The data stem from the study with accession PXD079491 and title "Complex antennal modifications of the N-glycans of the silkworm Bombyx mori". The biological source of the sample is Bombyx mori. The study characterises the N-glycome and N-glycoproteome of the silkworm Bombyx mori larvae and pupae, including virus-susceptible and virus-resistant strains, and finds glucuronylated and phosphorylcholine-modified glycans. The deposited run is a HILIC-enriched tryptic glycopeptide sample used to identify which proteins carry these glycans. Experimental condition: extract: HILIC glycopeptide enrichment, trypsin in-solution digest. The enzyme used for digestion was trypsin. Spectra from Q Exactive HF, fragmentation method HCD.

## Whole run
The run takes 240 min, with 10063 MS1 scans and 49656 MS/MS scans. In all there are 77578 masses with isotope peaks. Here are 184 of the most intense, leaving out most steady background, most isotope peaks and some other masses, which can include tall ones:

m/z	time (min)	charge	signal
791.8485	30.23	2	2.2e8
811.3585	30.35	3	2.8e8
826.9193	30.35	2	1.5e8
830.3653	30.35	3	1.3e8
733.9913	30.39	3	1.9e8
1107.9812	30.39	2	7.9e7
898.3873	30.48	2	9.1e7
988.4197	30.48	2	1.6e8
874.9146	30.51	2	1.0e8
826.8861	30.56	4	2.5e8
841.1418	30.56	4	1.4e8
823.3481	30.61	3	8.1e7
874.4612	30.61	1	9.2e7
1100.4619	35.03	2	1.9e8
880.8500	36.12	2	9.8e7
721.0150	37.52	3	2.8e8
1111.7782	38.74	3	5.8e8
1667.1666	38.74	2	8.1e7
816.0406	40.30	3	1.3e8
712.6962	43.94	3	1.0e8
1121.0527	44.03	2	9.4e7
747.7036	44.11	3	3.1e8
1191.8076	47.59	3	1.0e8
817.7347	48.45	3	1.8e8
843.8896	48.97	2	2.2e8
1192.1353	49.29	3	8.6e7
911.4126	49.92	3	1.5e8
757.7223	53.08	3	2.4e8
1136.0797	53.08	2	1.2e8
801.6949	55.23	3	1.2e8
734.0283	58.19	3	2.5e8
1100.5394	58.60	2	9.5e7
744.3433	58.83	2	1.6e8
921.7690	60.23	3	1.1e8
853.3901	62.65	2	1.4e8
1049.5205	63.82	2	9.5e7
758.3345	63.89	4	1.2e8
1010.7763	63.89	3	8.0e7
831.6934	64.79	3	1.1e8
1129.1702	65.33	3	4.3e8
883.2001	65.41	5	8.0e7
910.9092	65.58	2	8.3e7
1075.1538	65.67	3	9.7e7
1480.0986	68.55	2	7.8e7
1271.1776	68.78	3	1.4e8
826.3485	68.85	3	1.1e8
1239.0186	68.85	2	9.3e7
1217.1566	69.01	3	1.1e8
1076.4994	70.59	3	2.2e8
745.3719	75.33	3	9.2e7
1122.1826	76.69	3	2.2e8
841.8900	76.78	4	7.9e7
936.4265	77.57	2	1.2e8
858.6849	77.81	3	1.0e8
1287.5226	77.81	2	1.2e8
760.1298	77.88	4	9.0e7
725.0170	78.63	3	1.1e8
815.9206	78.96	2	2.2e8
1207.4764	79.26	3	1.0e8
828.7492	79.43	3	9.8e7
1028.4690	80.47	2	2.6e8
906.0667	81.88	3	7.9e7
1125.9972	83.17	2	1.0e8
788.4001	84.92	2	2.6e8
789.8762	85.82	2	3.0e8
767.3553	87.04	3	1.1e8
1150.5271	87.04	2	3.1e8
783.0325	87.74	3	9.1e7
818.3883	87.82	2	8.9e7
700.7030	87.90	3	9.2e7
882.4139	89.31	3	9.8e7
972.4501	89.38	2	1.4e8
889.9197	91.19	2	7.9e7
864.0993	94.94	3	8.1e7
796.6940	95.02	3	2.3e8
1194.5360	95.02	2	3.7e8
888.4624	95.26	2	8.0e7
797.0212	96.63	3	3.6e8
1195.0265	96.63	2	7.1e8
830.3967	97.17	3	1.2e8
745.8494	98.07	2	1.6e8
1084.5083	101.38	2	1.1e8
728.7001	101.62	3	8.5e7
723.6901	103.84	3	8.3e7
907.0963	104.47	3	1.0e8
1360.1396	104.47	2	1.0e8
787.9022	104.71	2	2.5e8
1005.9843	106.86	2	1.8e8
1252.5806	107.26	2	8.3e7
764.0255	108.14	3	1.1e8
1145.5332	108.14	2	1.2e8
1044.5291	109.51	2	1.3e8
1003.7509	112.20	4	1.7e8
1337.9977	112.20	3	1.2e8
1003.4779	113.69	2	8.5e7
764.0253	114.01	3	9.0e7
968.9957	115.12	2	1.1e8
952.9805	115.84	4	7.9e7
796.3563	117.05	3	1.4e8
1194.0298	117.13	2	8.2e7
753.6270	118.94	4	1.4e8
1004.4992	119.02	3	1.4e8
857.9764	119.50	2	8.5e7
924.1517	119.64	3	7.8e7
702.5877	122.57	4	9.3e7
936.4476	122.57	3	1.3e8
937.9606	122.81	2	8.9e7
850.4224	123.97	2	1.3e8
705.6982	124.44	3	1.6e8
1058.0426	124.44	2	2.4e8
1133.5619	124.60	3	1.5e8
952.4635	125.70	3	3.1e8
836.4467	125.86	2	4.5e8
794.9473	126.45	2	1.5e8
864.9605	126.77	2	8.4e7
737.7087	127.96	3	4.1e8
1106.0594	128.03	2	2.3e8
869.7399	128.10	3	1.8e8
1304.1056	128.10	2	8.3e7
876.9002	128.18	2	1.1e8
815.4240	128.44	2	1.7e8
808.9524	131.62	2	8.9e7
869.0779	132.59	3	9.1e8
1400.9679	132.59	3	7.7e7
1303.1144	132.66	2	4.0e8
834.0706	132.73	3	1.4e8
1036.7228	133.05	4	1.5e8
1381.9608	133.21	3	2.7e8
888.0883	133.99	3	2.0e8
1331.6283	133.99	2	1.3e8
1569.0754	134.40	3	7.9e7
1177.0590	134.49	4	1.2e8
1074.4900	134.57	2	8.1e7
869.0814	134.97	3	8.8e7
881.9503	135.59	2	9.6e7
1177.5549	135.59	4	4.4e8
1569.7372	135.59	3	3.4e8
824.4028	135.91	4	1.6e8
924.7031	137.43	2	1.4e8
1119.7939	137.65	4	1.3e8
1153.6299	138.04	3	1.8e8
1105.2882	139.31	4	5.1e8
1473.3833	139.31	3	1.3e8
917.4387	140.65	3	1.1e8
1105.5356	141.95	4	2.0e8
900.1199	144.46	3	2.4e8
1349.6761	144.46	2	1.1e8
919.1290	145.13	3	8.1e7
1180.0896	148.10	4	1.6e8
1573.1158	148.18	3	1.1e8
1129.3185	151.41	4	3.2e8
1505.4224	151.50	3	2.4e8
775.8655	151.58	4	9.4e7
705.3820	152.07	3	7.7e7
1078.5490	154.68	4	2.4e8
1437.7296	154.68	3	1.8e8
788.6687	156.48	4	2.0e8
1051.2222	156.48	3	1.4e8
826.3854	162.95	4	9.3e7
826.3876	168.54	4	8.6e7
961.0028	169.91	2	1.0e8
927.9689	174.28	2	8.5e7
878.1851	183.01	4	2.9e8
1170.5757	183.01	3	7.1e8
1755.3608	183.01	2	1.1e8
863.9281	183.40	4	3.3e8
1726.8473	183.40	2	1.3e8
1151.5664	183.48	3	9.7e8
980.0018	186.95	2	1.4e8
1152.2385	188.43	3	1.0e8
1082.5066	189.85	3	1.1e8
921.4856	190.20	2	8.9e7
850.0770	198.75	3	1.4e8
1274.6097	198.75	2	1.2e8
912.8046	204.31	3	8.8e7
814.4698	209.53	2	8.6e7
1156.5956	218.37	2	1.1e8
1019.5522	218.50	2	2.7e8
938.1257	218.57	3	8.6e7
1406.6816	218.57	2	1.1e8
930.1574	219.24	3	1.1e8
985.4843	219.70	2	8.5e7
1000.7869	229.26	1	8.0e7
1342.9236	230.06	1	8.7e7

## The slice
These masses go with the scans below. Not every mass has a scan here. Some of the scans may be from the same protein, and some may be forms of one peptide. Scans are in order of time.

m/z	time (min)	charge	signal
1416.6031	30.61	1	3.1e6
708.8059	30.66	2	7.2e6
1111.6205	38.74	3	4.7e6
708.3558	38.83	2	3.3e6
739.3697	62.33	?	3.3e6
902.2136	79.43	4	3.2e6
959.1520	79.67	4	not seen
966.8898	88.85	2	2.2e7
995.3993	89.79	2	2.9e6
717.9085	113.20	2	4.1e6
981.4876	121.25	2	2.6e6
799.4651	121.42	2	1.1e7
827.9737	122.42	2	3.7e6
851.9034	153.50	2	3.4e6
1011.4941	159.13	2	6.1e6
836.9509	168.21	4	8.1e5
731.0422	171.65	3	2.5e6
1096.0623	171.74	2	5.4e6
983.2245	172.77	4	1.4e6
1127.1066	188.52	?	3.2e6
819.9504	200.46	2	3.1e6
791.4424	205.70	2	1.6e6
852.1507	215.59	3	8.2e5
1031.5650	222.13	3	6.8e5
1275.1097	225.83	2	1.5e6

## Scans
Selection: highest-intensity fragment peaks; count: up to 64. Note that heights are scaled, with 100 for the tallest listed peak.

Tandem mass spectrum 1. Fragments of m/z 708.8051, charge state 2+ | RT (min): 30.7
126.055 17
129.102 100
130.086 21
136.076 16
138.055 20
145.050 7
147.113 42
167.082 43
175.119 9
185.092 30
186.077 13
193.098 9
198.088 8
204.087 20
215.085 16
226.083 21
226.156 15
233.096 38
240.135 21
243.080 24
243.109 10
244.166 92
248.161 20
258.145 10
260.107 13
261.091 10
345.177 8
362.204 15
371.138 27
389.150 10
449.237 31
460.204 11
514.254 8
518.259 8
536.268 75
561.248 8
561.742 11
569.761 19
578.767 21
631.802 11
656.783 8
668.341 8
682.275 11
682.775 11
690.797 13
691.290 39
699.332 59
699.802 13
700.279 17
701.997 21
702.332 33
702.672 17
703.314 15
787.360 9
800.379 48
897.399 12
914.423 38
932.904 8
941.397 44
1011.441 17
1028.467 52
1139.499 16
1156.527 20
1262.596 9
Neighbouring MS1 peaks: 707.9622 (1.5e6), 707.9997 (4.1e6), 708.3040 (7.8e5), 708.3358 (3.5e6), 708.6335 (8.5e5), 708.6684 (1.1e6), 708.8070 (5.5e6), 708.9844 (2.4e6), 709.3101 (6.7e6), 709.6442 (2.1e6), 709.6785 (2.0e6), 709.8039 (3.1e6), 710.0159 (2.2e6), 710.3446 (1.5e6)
Peptide candidates: {"EMQNNTYSSNTK": "99%"}
From: Probable enoyl-CoA hydratase, mitochondrial (101745599, A0A8R2QYV5)
Ion assignments:
ion	m/z
y1-H2O	129.102
y1-NH3	130.086
imm. Y	136.076
y1	147.113
a2	233.096
b2-H2O	243.080
int. QN	243.109
y2	248.161
int. MQ	260.107
b2	261.091
y3-NH3	345.177
y3	362.204
b3-H2O	371.138
b3	389.150
y4	449.237
y5-H2O	518.259
y5	536.268
y10-H2O 2+	569.761
y10 2+	578.767
y6	699.332
precursor-H2O 2+	699.802
b6-H2O	700.279
y7	800.379
y8-NH3	897.399
y8	914.423
y9-NH3	1011.441
y9	1028.467
y10-NH3	1139.499
y10	1156.527

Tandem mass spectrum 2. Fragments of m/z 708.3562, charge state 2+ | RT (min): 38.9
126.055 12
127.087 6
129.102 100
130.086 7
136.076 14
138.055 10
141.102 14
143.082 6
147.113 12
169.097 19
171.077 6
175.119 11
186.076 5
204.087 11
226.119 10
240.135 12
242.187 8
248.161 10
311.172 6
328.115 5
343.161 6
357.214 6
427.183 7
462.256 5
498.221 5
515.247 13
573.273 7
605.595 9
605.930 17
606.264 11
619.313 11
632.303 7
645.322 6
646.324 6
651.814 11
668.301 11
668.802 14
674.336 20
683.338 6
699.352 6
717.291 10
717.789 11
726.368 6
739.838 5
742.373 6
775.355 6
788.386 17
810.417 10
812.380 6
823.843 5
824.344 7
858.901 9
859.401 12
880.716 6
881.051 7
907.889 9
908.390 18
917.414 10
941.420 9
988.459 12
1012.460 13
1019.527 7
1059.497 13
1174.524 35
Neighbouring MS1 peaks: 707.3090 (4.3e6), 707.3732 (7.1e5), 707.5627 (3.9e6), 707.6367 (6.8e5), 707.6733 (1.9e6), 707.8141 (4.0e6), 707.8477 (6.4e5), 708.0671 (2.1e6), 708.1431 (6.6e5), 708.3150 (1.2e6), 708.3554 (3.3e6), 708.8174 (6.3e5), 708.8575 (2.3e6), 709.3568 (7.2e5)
Peptide candidates: {"LKDAAENPDDVTK": "99%"}
From: 60S ribosomal protein L13 (RpL13, Q5UAS6)
Ion assignments:
ion	m/z
y1-H2O	129.102
y1-NH3	130.086
y1	147.113
b2	242.187
y2	248.161
int. PDD	328.115
b3	357.214
int. PDDV	427.183
y4	462.256
y12 2+	651.814
y6	674.336
precursor-H2O 2+	699.352
b7	742.373
y7	788.386
y8	917.414
y9	988.459
y10	1059.497
y11	1174.524

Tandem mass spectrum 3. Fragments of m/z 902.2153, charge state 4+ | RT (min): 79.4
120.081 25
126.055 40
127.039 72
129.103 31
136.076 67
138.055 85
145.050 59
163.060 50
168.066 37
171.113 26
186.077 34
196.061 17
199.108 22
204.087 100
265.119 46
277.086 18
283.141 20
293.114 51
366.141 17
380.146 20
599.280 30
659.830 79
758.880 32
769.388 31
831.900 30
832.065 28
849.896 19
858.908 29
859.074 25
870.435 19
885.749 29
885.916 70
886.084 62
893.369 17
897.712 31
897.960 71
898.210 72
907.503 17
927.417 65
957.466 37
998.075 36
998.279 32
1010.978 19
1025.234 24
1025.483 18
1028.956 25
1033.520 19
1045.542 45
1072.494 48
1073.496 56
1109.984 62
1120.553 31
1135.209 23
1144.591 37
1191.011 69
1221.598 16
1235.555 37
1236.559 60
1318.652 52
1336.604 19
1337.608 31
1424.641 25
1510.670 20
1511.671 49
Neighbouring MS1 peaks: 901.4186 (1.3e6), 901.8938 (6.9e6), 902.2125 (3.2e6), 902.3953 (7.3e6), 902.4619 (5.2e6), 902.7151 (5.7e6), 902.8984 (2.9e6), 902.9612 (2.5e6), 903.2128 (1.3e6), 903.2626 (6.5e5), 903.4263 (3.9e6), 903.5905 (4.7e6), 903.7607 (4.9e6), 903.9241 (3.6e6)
Peptide candidates: {"EMPGQPKPAQSVQASKPVAAALTPTSSDLNDQITK": "60%", "something else": "40%"}
From: Bifunctional glutamate/proline--tRNA ligase (A0A8R2HP68), if the peptide is right
Ion assignments:
ion	m/z
y1-H2O	129.103
y12 2+	659.830
precursor-H2O 4+	897.712
precursor-NH3 4+	897.960
precursor-NH3 4+ M+1	898.210
y9	1033.520
y10	1120.553
y11	1221.598
y12	1318.652
Likely also present: YESSTYDSTGLSSYSR (2+, m/z 901.89): b2 293.114, b3 380.146, y5 599.280, y7 769.388, y8 870.435, y9 957.466, y10 1072.494, y11 1235.555, y12 1336.604, y14 1510.670

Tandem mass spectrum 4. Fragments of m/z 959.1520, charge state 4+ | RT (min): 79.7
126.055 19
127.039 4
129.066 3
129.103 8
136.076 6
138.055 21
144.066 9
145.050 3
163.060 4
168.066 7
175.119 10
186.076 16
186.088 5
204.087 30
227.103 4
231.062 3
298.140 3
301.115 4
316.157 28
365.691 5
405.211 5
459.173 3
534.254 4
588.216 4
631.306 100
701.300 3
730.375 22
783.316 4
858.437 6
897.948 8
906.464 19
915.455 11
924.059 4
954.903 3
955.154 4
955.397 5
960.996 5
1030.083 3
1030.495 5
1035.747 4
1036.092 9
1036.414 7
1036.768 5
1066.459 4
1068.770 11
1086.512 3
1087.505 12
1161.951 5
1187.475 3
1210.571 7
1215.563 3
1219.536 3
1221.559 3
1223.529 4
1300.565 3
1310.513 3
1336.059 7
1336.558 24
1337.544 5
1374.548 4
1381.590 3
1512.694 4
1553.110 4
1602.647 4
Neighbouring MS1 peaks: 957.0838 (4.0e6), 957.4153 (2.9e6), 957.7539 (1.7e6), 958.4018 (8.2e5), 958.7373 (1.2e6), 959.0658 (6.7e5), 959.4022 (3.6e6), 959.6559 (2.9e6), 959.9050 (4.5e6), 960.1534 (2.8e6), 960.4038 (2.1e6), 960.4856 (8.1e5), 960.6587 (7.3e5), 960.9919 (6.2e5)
Peptide candidates: no peptide assigned

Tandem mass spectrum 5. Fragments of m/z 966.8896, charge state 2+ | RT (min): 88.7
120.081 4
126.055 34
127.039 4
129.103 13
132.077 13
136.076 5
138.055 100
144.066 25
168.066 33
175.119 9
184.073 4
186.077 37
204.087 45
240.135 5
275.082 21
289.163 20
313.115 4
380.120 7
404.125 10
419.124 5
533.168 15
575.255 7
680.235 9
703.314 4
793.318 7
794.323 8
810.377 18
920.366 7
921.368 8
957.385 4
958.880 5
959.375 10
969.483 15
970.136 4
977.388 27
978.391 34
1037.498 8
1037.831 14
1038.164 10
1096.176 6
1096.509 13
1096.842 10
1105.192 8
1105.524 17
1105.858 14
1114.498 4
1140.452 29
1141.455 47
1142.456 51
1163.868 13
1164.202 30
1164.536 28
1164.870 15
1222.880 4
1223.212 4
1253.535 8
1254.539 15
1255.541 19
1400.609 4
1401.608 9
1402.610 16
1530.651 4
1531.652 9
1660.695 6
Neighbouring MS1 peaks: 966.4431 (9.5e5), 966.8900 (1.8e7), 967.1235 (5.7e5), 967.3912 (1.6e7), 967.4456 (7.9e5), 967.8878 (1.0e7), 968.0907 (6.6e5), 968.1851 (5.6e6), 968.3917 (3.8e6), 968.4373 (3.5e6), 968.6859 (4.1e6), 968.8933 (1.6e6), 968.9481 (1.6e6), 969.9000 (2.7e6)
Peptide candidates: {"NC(+57.02)EEFIYGGC(+57.02)QGNDNR": "99%"}
From: Chymotrypsin inhibitor SCI-III (P07481)
Ion assignments:
ion	m/z
imm. F	120.081
imm. Y	136.076
y1	175.119
b2	275.082
y2	289.163
b3	404.125
b4	533.168
y5	575.255
b5	680.235
y6	703.314
b6	793.318
y8	920.366
y8 M+1	921.368
y9-H2O	959.375
y9	977.388
y10	1140.452
y11	1253.535
y12	1400.609

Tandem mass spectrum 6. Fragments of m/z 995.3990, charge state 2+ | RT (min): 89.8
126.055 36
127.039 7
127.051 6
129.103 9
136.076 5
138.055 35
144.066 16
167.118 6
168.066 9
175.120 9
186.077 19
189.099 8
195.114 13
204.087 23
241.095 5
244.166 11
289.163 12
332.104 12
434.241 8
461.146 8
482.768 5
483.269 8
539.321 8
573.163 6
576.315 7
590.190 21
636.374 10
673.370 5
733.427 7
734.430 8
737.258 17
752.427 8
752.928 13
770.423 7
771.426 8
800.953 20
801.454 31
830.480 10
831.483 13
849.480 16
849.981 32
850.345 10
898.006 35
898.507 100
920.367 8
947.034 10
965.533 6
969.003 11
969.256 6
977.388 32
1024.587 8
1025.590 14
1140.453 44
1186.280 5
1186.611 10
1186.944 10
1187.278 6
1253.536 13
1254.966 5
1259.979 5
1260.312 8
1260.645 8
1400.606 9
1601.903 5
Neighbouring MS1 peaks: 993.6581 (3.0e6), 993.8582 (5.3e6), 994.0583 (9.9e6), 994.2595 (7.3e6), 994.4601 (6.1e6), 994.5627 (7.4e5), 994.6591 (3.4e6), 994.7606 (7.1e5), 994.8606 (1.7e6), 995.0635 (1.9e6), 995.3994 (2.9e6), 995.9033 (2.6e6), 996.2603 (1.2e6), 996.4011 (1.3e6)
Compared with scan 5, this peptide measures about 57.02 Da heavier. Shared peaks include scan 5's y1, y2, y8, y9, y10, y11 and y12. Shifted by that mass: that scan's b2 to 332.104, b3 to 461.146, b4 to 590.190, b5 to 737.258, b6 to 850.345.
Peptide candidates: {"(+57.02)-NC(+57.02)EEFIYGGC(+57.02)QGNDNR": "90%"}
From: Chymotrypsin inhibitor SCI-III (P07481)
Ion assignments:
ion	m/z
imm. Y	136.076
y1	175.120
y2	289.163
b2	332.104
b3	461.146
b4-NH3	573.163
b4	590.190
b5	737.258
b6	850.345
y8	920.367
y9	977.388
y10	1140.453
y11	1253.536
y12	1400.606

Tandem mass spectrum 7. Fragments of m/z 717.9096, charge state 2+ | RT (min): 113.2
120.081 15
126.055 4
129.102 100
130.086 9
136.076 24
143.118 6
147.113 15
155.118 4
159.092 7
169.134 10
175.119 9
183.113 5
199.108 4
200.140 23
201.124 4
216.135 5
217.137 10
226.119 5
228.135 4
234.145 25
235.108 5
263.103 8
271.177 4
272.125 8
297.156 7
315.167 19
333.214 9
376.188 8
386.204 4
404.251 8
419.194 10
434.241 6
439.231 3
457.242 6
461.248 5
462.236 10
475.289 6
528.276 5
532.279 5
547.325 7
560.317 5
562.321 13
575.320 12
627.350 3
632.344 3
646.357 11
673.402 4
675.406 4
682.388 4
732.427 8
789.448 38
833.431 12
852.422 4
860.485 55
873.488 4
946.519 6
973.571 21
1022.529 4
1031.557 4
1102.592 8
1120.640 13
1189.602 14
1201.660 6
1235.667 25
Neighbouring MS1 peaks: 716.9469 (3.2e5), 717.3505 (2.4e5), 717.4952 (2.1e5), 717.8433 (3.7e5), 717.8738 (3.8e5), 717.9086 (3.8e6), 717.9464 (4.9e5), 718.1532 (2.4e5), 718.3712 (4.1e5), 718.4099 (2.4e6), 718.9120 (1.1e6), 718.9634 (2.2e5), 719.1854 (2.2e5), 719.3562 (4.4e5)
Peptide candidates: {"AKDFLAGGISAAVSK": "99%"}
From: ADP/ATP translocase (ANT, Q86PG2)
Ion assignments:
ion	m/z
imm. F	120.081
y1-H2O	129.102
y1-NH3	130.086
y1	147.113
b2-NH3	183.113
b2	200.140
int. IS	201.124
y2-H2O	216.135
int. GGI	228.135
y2	234.145
int. DF-CO	235.108
int. DF	263.103
b3-H2O	297.156
b3	315.167
y3	333.214
int. DFL	376.188
y4	404.251
a4	434.241
b4	462.236
y5	475.289
a5	547.325
y6	562.321
b5	575.320
b6	646.357
y7	675.406
y14 2+	682.388
y8	732.427
y9	789.448
y10	860.485
b9	873.488
y11	973.571
b11	1031.557
b12	1102.592
y12	1120.640
b13	1201.660
y13	1235.667

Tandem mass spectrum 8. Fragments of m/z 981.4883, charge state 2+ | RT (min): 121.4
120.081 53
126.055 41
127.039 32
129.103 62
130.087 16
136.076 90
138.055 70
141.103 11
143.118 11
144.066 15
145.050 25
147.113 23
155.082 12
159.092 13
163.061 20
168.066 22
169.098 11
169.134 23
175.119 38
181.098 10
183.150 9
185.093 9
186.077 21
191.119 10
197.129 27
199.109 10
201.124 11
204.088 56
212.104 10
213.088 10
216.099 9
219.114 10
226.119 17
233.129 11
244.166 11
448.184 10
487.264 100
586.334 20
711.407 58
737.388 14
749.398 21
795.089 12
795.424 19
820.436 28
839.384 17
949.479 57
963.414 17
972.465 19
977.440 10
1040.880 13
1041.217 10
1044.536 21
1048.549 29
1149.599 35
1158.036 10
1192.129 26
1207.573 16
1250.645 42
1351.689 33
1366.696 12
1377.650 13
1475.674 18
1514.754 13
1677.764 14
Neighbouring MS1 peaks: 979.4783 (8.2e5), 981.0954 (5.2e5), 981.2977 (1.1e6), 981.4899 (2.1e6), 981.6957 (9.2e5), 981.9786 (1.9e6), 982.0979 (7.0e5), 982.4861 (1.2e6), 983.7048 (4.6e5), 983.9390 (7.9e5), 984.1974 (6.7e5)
Peptide candidates: {"FAGGDYTTTVEAYVPASGR": "90%"}
From: Bifunctional glutamate/proline--tRNA ligase (A0A8R2HP68)
Ion assignments:
ion	m/z
imm. F	120.081
imm. Y	136.076
int. PA-CO	141.103
int. PA	169.098
int. VP-CO	169.134
y1	175.119
a2	191.119
int. VP	197.129
int. TV	201.124
int. ASG	216.099
b2	219.114
b5	448.184
y5	487.264
y6	586.334
y7	749.398
y8	820.436
y9	949.479
precursor-H2O 2+	972.465
y10	1048.549
y11	1149.599
y12	1250.645
y13	1351.689
b14	1475.674
y14	1514.754

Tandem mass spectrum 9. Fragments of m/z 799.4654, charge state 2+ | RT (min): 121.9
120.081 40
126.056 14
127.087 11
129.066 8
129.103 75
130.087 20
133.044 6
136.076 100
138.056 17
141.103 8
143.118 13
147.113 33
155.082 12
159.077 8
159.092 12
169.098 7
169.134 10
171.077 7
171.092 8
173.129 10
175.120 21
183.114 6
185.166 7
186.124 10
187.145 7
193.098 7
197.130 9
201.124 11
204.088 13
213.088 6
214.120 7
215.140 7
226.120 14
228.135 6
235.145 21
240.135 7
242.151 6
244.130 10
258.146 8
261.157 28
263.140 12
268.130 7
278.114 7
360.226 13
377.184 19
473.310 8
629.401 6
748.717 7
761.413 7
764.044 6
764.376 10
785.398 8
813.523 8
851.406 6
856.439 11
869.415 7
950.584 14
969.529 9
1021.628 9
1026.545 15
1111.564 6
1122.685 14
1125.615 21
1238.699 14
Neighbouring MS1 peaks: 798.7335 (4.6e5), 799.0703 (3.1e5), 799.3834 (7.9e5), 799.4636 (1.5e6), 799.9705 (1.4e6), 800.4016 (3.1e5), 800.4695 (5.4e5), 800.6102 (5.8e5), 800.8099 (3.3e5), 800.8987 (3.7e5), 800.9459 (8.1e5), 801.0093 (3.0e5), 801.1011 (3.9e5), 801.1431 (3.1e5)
Peptide candidates: {"VYNVTAHALGVIVNK": "99%"}
From: Large ribosomal subunit protein eL21 (RpL21, Q5UAR8)
Ion assignments:
ion	m/z
y1-H2O	129.103
y1-NH3	130.087
imm. Y	136.076
y1	147.113
int. VT-CO	173.129
int. VT-H2O	183.114
int. NV-CO	186.124
int. VT	201.124
int. NV	214.120
a2	235.145
int. ALG	242.151
y2-NH3	244.130
y2	261.157
b2	263.140
int. YN	278.114
y3	360.226
b3	377.184
y4	473.310
y6	629.401
b7	785.398
y8	813.523
b8	856.439
y9	950.584
b9	969.529
y10	1021.628
b10	1026.545
b11	1125.615
b12	1238.699

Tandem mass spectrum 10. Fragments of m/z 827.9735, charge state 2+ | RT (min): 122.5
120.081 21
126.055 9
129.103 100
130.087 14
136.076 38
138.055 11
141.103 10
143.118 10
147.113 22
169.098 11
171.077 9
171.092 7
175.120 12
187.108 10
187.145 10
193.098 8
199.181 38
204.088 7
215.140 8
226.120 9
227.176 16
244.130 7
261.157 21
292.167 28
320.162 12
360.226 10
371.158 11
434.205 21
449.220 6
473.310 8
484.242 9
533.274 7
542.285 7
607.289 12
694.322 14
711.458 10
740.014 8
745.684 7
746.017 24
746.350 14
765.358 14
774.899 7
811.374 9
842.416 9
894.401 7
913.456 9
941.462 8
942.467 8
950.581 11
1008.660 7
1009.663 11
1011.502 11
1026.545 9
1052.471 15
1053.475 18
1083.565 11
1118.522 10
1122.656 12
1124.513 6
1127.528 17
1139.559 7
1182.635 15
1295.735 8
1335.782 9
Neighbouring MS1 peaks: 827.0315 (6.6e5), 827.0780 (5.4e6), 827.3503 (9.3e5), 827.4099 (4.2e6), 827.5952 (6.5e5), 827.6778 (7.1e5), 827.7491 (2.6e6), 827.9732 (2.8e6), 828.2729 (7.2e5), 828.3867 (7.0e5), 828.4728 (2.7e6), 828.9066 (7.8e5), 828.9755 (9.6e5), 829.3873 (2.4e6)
Relative to scan 9, the neutral mass is about 57.02 Da heavier. Recurring here: scan 9's y1, y2, y3, y4 and y9. Moved by the same mass: scan 9's b2 to 320.162, b3 to 434.205, b7 to 842.416, b8 to 913.456, b9 to 1026.545.
Peptide candidates: {"(+57.02)-VYNVTAHALGVIVNK": "65%", "something else": "35%"}
From: Large ribosomal subunit protein eL21 (RpL21, Q5UAR8), if the peptide is right
Ion assignments:
ion	m/z
a1	129.103
y1-NH3	130.087
imm. Y	136.076
y1	147.113
y2-NH3	244.130
y2	261.157
a2	292.167
b2	320.162
y3	360.226
b3	434.205
y4	473.310
b4	533.274
b10 2+	542.285
b7	842.416
b8	913.456
y9	950.581
b9	1026.545
b10	1083.565
b11	1182.635
y13	1335.782

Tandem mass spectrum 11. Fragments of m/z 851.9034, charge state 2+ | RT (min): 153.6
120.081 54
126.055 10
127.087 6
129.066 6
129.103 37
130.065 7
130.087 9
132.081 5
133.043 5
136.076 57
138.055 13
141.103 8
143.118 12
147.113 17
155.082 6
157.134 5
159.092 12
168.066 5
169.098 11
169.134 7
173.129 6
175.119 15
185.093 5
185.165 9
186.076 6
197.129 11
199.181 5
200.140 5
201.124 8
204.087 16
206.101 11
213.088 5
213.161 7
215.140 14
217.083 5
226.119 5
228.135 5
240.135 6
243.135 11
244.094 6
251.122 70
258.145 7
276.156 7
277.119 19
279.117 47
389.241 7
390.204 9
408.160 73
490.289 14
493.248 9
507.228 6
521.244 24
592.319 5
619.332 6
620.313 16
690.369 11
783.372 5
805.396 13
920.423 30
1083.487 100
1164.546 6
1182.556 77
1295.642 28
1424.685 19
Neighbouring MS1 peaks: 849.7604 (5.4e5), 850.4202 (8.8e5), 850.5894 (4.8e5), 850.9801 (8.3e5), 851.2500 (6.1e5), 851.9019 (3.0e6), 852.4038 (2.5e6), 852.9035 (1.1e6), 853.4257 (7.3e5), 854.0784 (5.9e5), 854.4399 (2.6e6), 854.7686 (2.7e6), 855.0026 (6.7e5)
Peptide candidates: {"MFEIVYDDAETLEK": "99%"}
From: Bifunctional glutamate/proline--tRNA ligase (A0A8R2HP68)
Ion assignments:
ion	m/z
imm. F	120.081
y1-H2O	129.103
y1-NH3	130.087
imm. Y	136.076
y1	147.113
int. IV-CO	185.165
int. TL-H2O	197.129
int. IV	213.161
int. TL	215.140
int. EI	243.135
a2	251.122
y2-H2O	258.145
y2	276.156
int. FE	277.119
b2	279.117
y3	389.241
int. FEI	390.204
b3	408.160
y4	490.289
a4	493.248
b4	521.244
a5	592.319
y5	619.332
b5	620.313
y6	690.369
b6	783.372
y7	805.396
y8	920.423
y9	1083.487
y10-H2O	1164.546
y10	1182.556
y11	1295.642
y12	1424.685

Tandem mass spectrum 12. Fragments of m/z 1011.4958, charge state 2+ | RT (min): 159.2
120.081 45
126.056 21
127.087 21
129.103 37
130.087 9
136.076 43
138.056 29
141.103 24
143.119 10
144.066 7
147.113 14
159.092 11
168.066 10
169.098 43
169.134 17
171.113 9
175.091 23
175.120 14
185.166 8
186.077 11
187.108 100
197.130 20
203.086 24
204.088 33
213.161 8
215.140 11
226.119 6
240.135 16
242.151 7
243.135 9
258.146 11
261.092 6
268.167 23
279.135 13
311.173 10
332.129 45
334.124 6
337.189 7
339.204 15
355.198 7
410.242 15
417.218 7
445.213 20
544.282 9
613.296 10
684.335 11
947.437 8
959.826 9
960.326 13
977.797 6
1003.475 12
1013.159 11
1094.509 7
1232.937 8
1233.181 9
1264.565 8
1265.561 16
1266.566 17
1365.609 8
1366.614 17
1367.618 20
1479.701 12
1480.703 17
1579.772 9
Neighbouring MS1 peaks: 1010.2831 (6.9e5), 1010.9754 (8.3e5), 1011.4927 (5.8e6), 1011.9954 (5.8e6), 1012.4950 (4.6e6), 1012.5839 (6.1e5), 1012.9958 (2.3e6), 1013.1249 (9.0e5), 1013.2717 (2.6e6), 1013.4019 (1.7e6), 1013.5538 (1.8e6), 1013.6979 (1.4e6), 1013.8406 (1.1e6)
Peptide candidates: {"AMEIVLTGNFFDAHEAEK": "99%"}
From: Probable enoyl-CoA hydratase, mitochondrial (101745599, A0A8R2QYV5)
Ion assignments:
ion	m/z
imm. F	120.081
y1-H2O	129.103
y1-NH3	130.087
y1	147.113
a2	175.091
b2	203.086
y2-H2O	258.146
b3	332.129
a4	417.218
b4	445.213
b5	544.282
y5	613.296
y6	684.335
y11	1264.565
y12	1365.609

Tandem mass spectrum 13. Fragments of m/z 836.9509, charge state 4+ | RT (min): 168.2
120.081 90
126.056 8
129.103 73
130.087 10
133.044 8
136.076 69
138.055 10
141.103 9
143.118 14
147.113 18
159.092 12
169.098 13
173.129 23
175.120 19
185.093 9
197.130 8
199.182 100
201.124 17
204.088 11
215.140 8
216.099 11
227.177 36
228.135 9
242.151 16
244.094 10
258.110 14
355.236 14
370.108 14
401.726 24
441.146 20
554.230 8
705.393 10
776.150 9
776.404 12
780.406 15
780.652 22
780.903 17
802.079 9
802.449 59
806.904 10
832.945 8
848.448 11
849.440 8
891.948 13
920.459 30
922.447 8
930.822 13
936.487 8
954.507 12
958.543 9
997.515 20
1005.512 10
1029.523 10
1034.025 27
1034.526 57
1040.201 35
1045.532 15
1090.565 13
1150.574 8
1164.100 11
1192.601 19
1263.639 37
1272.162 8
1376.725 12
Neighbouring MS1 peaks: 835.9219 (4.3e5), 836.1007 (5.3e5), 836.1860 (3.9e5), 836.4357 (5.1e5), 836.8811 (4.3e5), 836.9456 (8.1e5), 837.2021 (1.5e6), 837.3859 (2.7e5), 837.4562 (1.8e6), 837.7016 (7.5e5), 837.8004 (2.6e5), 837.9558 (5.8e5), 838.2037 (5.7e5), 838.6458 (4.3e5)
Peptide candidates: {"LIQEAGGVHLFIGGIGPDGHIAFNEPGSSLVSR": "99%"}
From: Glucosamine-6-phosphate isomerase (101746460, A0A8R2AKN6)
Ion assignments:
ion	m/z
imm. F	120.081
int. SL-CO	173.129
y1	175.120
a2	199.182
int. SL	201.124
int. NE-CO	216.099
b2	227.177
int. IGG	228.135
int. IQ	242.151
int. NE	244.094
int. QE	258.110
b3	355.236
y8 2+	401.726
y7	705.393
y23 3+	776.404
y31 4+	780.406
y31 4+ M+1	780.652
y31 4+ M+2	780.903
y8	802.449
b25 3+	848.448
y17 2+	891.948
y18 2+	920.459
y28 3+	930.822
y29 3+	954.507
y30 3+	997.515
y20 2+	1005.512
y21 2+	1034.025
y21 2+ M+1	1034.526
y31 3+	1040.201
y10	1045.532
y22 2+	1090.565
y23 2+	1164.100
y11	1192.601
y12	1263.639
b25 2+	1272.162
y13	1376.725

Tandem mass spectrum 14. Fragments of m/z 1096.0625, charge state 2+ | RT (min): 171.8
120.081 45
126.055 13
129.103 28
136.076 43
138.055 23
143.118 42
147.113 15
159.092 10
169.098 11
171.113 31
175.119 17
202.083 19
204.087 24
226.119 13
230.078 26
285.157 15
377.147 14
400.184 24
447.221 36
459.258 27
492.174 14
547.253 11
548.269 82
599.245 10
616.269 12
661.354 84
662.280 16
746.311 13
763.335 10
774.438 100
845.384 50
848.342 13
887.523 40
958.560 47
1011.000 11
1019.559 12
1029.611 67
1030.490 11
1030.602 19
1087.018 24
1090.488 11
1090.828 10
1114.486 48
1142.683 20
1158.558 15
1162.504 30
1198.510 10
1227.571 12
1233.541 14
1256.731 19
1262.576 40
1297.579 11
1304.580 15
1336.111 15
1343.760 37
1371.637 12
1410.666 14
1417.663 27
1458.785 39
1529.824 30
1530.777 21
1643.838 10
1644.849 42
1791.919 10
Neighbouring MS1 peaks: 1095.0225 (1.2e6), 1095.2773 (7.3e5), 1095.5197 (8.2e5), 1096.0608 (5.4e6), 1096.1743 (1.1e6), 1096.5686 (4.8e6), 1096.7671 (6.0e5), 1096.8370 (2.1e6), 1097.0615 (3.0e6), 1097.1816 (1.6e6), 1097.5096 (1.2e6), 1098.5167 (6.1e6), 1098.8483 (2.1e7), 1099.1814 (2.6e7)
Peptide candidates: {"AVNDFDADSNIAAIIITGNEK": "99%"}
From: Probable enoyl-CoA hydratase, mitochondrial (101745599, A0A8R2QYV5)
Ion assignments:
ion	m/z
imm. F	120.081
y1-H2O	129.103
a2	143.118
y1	147.113
b2	171.113
int. SN	202.083
int. ND	230.078
b3	285.157
int. NDF	377.147
b4	400.184
y4	447.221
int. NDFD	492.174
b5	547.253
y5	548.269
y6	661.354
b6	662.280
y7	774.438
b8	848.342
y8	887.523
y9	958.560
y19 2+	1011.000
y11	1142.683
b11	1162.504
b12	1233.541
y12	1256.731
b13	1304.580
y13	1343.760
b14	1417.663
y14	1458.785
y15	1529.824
b16	1643.838
y16	1644.849
y17	1791.919

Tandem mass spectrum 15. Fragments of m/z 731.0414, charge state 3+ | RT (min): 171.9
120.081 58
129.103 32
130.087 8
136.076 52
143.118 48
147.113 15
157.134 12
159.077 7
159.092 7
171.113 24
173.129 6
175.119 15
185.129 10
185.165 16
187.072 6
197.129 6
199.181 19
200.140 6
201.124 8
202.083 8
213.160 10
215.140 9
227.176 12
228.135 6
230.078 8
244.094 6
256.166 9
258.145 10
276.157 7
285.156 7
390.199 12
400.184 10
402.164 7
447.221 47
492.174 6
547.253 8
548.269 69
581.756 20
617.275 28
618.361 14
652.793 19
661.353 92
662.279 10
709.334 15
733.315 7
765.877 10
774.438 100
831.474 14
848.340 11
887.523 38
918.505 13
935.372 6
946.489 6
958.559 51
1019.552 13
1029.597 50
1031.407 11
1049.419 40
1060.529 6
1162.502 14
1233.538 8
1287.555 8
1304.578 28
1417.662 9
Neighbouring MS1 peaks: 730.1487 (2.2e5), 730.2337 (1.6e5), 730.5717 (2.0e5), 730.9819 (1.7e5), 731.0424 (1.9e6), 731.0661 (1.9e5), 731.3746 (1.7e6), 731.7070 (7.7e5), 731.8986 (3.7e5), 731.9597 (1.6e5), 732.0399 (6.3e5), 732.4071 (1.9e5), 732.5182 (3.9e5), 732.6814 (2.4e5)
Same neutral mass as scan 14, at another charge and at about the same time. Recurring here: scan 14's b14, y1, y4, y5, y6, y7, y8 and y9.
Peptide candidates: {"AVNDFDADSNIAAIIITGNEK": "99%"}
From: Probable enoyl-CoA hydratase, mitochondrial (101745599, A0A8R2QYV5)
Ion assignments:
ion	m/z
imm. F	120.081
y1-H2O	129.103
y1-NH3	130.087
a2	143.118
y1	147.113
int. IA-CO	157.134
int. TG	159.077
b2	171.113
int. IA	185.129
int. DA	187.072
int. IT-H2O	197.129
int. II-CO	199.181
int. NI-CO	200.140
int. SN	202.083
int. IT	215.140
int. II	227.176
int. NI	228.135
int. ND	230.078
int. NE	244.094
int. IAA	256.166
y2-H2O	258.145
y2	276.157
b3	285.156
y3	390.199
b4	400.184
int. TGNE	402.164
y4	447.221
int. NDFD	492.174
b5	547.253
y5	548.269
y6	661.353
b6	662.279
b7	733.315
y7	774.438
b8	848.340
y8	887.523
b9	935.372
y9	958.559
y10	1029.597
b10-H2O	1031.407
b10	1049.419
y20 2+	1060.529
b11	1162.502
b12	1233.538
b13-NH3	1287.555
b13	1304.578
b14	1417.662

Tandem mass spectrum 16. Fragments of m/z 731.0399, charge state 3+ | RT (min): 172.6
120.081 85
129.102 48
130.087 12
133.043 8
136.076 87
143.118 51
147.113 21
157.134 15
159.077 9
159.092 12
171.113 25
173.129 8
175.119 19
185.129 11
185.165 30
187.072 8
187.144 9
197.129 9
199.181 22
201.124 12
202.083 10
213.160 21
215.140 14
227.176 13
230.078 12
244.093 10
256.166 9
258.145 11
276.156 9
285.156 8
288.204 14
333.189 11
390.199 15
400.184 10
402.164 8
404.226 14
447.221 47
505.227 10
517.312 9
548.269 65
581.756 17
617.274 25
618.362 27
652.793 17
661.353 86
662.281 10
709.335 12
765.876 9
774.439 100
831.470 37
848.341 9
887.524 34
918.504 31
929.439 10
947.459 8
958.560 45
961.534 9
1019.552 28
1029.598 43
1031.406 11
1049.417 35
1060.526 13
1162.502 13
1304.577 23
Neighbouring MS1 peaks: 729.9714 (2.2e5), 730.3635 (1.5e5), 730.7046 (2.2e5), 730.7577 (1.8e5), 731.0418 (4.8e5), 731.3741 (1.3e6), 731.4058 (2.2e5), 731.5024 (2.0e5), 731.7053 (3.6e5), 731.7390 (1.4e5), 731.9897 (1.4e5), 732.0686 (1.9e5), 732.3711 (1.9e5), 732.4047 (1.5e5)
The same precursor as scan 15. Shared peaks include scan 15's y4, y5, y6, y7, y8, y9, y10 and y20 2+.
Peptide candidates: {"AVNDFDADSNIAAIIITGNEK": "99%"}
From: Probable enoyl-CoA hydratase, mitochondrial (101745599, A0A8R2QYV5)
Ion assignments:
ion	m/z
imm. F	120.081
y1-H2O	129.102
y1-NH3	130.087
a2	143.118
y1	147.113
int. IA-CO	157.134
int. TG	159.077
b2	171.113
int. IA	185.129
int. DA	187.072
int. IT-CO	187.144
int. IT-H2O	197.129
int. II-CO	199.181
int. SN	202.083
int. IT	215.140
int. II	227.176
int. ND	230.078
int. NE	244.093
int. IAA	256.166
y2-H2O	258.145
y2	276.156
b3	285.156
y3	390.199
b4	400.184
int. TGNE	402.164
y4	447.221
y5	548.269
y6	661.353
b6	662.281
y7	774.439
b8	848.341
y8	887.524
y9	958.560
y10	1029.598
b10-H2O	1031.406
b10	1049.417
y20 2+	1060.526
b11	1162.502
b13	1304.577

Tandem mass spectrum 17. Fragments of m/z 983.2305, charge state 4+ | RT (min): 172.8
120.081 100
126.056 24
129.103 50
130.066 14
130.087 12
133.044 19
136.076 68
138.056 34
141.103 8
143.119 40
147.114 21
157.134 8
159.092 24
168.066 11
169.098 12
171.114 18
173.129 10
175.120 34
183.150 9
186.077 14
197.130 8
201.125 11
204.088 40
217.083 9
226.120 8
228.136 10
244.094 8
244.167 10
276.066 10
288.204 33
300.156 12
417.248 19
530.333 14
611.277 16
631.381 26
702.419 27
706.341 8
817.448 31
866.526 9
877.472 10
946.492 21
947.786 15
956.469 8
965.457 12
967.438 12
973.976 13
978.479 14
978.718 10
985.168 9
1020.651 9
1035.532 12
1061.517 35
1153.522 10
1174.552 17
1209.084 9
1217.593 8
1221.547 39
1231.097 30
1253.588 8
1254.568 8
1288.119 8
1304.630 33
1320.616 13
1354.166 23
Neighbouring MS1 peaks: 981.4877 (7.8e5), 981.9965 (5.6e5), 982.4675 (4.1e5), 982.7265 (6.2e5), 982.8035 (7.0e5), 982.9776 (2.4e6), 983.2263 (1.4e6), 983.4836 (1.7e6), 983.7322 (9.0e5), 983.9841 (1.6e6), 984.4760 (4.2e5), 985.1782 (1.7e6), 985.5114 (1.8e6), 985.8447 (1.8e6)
Peptide candidates: {"AVEEGVNHMWTVSAFQQHPQALFVC(+57.02)DEDATLELR with an M+2 precursor": "99%"}
From: Glucosamine-6-phosphate isomerase (101746460, A0A8R2AKN6)
Ion assignments:
ion	m/z
imm. F	120.081
imm. C(cam)	133.044
a2	143.119
imm. W	159.092
b2	171.114
int. TV-CO	173.129
y1	175.120
int. TV	201.125
int. PQ	226.120
int. C(+57.02)D	276.066
y2	288.204
b3	300.156
y3	417.248
y4	530.333
y10 2+	611.277
y5	631.381
y6	702.419
y7	817.448
y8	946.492
b9	967.438
y9	1061.517
b10	1153.522
b21 2+	1174.552
y20 2+	1209.084
y10	1221.547
b22 2+	1231.097
b11	1254.568
y22 2+	1288.119
b23 2+	1304.630
y11	1320.616
b24 2+	1354.166

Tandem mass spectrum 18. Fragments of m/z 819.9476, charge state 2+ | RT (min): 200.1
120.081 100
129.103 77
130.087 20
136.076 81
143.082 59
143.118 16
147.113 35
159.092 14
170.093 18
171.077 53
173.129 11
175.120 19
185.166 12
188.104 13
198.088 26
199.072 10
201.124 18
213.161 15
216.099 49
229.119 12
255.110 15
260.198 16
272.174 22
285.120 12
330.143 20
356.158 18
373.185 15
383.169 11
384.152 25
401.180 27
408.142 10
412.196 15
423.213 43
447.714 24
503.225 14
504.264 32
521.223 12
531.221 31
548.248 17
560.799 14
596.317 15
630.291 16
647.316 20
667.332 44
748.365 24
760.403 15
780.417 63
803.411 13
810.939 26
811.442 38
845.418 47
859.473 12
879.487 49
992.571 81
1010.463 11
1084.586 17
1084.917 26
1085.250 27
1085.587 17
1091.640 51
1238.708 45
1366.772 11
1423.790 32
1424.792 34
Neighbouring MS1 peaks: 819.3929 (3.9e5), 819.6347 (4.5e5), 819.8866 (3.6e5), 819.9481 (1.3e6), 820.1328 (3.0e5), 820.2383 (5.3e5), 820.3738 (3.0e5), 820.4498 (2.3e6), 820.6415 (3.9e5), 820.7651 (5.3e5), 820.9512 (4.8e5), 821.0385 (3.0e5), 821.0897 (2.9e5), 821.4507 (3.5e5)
Peptide candidates: unassigned

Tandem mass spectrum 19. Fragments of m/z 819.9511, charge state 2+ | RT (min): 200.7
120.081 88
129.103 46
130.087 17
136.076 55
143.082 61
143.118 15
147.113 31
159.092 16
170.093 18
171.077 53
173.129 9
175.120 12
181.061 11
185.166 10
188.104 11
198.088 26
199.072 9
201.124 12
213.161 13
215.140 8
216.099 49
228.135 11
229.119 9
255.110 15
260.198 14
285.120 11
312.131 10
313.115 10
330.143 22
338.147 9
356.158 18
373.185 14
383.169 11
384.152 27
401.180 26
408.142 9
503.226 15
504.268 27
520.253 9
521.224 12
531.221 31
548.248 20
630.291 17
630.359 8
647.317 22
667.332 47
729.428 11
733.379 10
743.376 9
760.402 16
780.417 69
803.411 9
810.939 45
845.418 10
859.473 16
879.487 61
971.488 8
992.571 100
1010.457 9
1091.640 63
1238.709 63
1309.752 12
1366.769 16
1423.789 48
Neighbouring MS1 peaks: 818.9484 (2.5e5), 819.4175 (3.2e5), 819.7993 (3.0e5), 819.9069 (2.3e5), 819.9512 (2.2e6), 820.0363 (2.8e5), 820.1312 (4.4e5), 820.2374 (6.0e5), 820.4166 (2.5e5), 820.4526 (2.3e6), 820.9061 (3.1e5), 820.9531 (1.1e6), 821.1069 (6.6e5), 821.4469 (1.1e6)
Peptide candidates: unidentified

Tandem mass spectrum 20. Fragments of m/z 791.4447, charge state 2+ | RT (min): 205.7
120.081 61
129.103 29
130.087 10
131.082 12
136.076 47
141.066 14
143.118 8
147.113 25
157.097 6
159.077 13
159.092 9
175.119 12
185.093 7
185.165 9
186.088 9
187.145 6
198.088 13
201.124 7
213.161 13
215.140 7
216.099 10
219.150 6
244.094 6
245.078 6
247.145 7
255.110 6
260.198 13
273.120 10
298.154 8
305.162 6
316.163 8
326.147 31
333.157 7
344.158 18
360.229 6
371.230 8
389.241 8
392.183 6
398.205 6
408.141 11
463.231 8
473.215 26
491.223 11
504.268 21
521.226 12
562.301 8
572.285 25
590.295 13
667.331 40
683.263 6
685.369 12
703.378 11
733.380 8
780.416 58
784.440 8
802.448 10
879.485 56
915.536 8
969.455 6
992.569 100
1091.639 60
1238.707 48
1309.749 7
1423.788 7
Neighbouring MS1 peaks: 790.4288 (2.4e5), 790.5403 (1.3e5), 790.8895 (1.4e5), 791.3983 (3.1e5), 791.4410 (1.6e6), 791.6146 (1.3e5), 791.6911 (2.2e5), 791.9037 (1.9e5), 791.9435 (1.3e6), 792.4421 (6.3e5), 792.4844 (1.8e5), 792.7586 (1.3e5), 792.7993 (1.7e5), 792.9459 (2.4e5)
Peptide candidates: {"GTGGAFVLVLYDEIK": "99%"}
From: ADP/ATP translocase (ANT, Q86PG2)
Ion assignments:
ion	m/z
imm. F	120.081
y1-H2O	129.103
y1-NH3	130.087
a2	131.082
imm. Y	136.076
b2-H2O	141.066
y1	147.113
b2	159.077
int. VL-CO	185.165
int. GGA	186.088
b3-H2O	198.088
int. VL	213.161
b3	216.099
int. FV-CO	219.150
int. DE	245.078
int. FV	247.145
b4-H2O	255.110
y2	260.198
b4	273.120
a5	316.163
b5-H2O	326.147
int. GGAF	333.157
b5	344.158
int. FVL	360.229
y3-H2O	371.230
y3	389.241
int. LYD	392.183
int. YDE	408.141
a6	463.231
b6-H2O	473.215
b6	491.223
y4	504.268
int. LYDE	521.226
a7	562.301
b7-H2O	572.285
b7	590.295
y5	667.331
b8-H2O	685.369
b8	703.378
y6	780.416
b9-H2O	784.440
b9	802.448
y7	879.485
b10	915.536
y8	992.569
y9	1091.639
y10	1238.707
y11	1309.749
y13	1423.788

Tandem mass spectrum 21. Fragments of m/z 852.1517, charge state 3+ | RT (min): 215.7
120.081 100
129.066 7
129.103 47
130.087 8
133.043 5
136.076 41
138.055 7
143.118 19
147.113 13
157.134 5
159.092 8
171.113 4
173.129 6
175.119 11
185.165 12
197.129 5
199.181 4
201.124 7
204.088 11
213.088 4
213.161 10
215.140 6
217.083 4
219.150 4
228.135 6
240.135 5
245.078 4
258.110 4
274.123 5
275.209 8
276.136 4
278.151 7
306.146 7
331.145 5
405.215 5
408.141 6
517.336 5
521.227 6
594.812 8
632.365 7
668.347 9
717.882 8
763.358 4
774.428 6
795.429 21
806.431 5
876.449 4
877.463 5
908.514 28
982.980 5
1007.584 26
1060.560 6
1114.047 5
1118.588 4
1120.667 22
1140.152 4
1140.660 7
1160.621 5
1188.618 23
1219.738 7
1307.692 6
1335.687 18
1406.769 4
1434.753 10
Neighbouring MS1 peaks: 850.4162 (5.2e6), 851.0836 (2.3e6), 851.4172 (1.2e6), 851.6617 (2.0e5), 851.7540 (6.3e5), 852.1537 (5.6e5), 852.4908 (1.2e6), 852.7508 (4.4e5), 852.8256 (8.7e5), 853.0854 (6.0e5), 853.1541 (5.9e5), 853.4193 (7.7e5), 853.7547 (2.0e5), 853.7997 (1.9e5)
Peptide candidates: {"GAFSNVLRGTGGAFVLVLYDEIKK": "99%"}
From: ADP/ATP translocase (ANT, Q86PG2)
Ion assignments:
ion	m/z
imm. F	120.081
b2	129.066
y1-H2O	129.103
y1-NH3	130.087
imm. Y	136.076
y1	147.113
int. VL-CO	185.165
int. VL	213.161
int. DE-CO	217.083
int. DE	245.078
y2	275.209
b3	276.136
int. AFS	306.146
int. YDE	408.141
y4	517.336
int. LYDE	521.227
b13 2+	594.812
y5	632.365
b14 2+	668.347
b15 2+	717.882
b16 2+	774.428
y6	795.429
y7	908.514
y8	1007.584
b11	1060.560
y9	1120.667
y21 2+	1140.152
y21 2+ M+1	1140.660
a13	1160.621
b13	1188.618
y10	1219.738
a14	1307.692
b14	1335.687
a15	1406.769
b15	1434.753

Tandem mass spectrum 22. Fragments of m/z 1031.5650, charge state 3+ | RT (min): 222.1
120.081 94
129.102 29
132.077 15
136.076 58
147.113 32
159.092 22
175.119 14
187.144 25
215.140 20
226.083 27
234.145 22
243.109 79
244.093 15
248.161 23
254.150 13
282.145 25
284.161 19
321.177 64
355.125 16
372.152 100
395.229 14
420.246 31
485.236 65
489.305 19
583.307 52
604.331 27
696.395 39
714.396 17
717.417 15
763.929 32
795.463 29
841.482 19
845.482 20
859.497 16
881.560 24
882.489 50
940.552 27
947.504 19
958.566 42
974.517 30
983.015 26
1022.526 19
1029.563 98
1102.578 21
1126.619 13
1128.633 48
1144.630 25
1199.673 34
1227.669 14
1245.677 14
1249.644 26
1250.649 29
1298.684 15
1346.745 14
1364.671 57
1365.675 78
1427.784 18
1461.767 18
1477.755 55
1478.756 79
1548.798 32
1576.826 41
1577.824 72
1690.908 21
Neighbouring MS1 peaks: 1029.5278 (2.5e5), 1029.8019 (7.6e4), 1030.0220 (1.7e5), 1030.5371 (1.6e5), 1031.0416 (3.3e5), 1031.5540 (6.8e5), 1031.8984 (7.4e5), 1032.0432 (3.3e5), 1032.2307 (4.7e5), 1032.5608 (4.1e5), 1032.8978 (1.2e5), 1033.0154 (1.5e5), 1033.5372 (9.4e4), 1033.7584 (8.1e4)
Peptide candidates: {"TLGPLTYLVGETLSVSDFAVFSVLYVSSK": "99%"}
From: Bifunctional glutamate/proline--tRNA ligase (A0A8R2HP68)
Ion assignments:
ion	m/z
imm. F	120.081
y1-H2O	129.102
imm. Y	136.076
y1	147.113
a2	187.144
b2	215.140
y2	234.145
b3-H2O	254.150
y3	321.177
y4	420.246
y5	583.307
y6	696.395
y7	795.463
b8-H2O	841.482
b8	859.497
y8	882.489
b9-H2O	940.552
b9	958.566
y9	1029.563
b11-H2O	1126.619
y10	1128.633
b11	1144.630
y11	1199.673
b12-H2O	1227.669
b12	1245.677
y12	1346.745
b14-H2O	1427.784
y13	1461.767
y14	1548.798
Likely also present: NQEIVIDFQEQIDQLTK (2+, m/z 1031.04): b2 243.109, y2 248.161, b3 372.152, b4 485.236, y4 489.305, y5 604.331, y6 717.417, y8 974.517, y9 1102.578, y10 1249.644, y11 1364.671, y12 1477.755, y13 1576.826

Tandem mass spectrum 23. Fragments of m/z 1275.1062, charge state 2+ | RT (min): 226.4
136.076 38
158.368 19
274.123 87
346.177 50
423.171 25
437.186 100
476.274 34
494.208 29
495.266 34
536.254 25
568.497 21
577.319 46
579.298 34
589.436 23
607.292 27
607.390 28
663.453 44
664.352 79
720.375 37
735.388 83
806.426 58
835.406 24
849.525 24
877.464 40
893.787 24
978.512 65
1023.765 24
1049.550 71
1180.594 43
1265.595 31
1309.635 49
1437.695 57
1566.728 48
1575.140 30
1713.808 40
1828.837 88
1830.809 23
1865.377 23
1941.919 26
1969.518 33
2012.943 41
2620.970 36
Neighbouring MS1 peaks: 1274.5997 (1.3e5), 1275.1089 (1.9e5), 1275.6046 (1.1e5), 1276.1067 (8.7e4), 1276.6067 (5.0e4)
Peptide candidates: {"LC(+57.02)YVALDFEQEMATAAASTSLEK with an M+1 precursor": "90%"}
From: Actin, muscle-type A1 (P07836)
Ion assignments:
ion	m/z
imm. Y	136.076
b2	274.123
int. C(+57.02)YV	423.171
b3	437.186
y4	476.274
int. C(+57.02)YVA	494.208
b4	536.254
y5	577.319
a5	579.298
b5	607.292
y6	664.352
b6	720.375
y7	735.388
y8	806.426
b7	835.406
y9	877.464
y10	978.512
y11	1049.550
y12	1180.594
precursor-H2O 2+	1265.595
y13	1309.635
y14	1437.695
y15	1566.728
y16	1713.808
y17	1828.837
y18	1941.919
y19	2012.943

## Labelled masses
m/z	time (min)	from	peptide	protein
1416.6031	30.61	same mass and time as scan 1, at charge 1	EMQNNTYSSNTK	Probable enoyl-CoA hydratase, mitochondrial (A0A8R2QYV5)
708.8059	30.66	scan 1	EMQNNTYSSNTK	Probable enoyl-CoA hydratase, mitochondrial (A0A8R2QYV5)
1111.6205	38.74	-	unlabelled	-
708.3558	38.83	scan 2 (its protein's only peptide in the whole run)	LKDAAENPDDVTK	RpL13 (rests on one peptide)
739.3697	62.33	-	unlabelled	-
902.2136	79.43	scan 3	EMPGQPKPAQSVQASKPVAAALTPTSSDLNDQITK (uncertain)	Bifunctional glutamate/proline--tRNA ligase (A0A8R2HP68), if the peptide is right
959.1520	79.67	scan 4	unlabelled	-
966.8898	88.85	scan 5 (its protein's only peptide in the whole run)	NC(+57.02)EEFIYGGC(+57.02)QGNDNR	Chymotrypsin inhibitor SCI-III (P07481) (rests on one peptide)
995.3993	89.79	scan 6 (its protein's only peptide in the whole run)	(+57.02)-NC(+57.02)EEFIYGGC(+57.02)QGNDNR	Chymotrypsin inhibitor SCI-III (P07481) (rests on one peptide)
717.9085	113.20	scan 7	AKDFLAGGISAAVSK	ANT
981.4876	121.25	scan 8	FAGGDYTTTVEAYVPASGR	Bifunctional glutamate/proline--tRNA ligase (A0A8R2HP68)
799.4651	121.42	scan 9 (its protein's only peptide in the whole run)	VYNVTAHALGVIVNK	RpL21 (rests on one peptide)
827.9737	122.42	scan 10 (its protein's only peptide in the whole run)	(+57.02)-VYNVTAHALGVIVNK (uncertain)	RpL21, if the peptide is right (rests on one peptide)
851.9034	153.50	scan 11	MFEIVYDDAETLEK	Bifunctional glutamate/proline--tRNA ligase (A0A8R2HP68)
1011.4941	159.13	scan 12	AMEIVLTGNFFDAHEAEK	Probable enoyl-CoA hydratase, mitochondrial (A0A8R2QYV5)
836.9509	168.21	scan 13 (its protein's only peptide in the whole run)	LIQEAGGVHLFIGGIGPDGHIAFNEPGSSLVSR	Glucosamine-6-phosphate isomerase (A0A8R2AKN6) (rests on one peptide)
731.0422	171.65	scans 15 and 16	AVNDFDADSNIAAIIITGNEK	Probable enoyl-CoA hydratase, mitochondrial (A0A8R2QYV5)
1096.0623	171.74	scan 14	AVNDFDADSNIAAIIITGNEK	Probable enoyl-CoA hydratase, mitochondrial (A0A8R2QYV5)
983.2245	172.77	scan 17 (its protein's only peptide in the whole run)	AVEEGVNHMWTVSAFQQHPQALFVC(+57.02)DEDATLELR with an M+2 precursor	Glucosamine-6-phosphate isomerase (A0A8R2AKN6) (rests on one peptide)
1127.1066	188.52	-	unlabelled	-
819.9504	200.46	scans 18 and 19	unlabelled	-
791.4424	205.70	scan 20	GTGGAFVLVLYDEIK	ANT
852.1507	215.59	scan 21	GAFSNVLRGTGGAFVLVLYDEIKK	ANT
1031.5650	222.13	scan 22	TLGPLTYLVGETLSVSDFAVFSVLYVSSK	Bifunctional glutamate/proline--tRNA ligase (A0A8R2HP68)
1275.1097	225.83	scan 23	LC(+57.02)YVALDFEQEMATAAASTSLEK with an M+1 precursor	Actin, muscle-type A1 (P07836)

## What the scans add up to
- Scans 1, 12, 14, 15 and 16: 3 peptides of Probable enoyl-CoA hydratase, mitochondrial (101745599, A0A8R2QYV5). These scans cover residues 78-98, 108-119 and 194-211 of its 296 residues.
- Scans 7, 20 and 21: 3 peptides of ADP/ATP translocase (ANT, Q86PG2). These scans cover residues 11-25 and 275-298 of its 300 residues.
- Scans 8, 11 and 22: 3 peptides of Bifunctional glutamate/proline--tRNA ligase (A0A8R2HP68). These scans cover residues 100-128, 1241-1259 and 1276-1289 of its 1541 residues. Scan 3 may belong here too.
- Scans 13 and 17: 2 peptides of Glucosamine-6-phosphate isomerase (101746460, A0A8R2AKN6). These scans cover residues 124-156 and 215-248 of its 278 residues.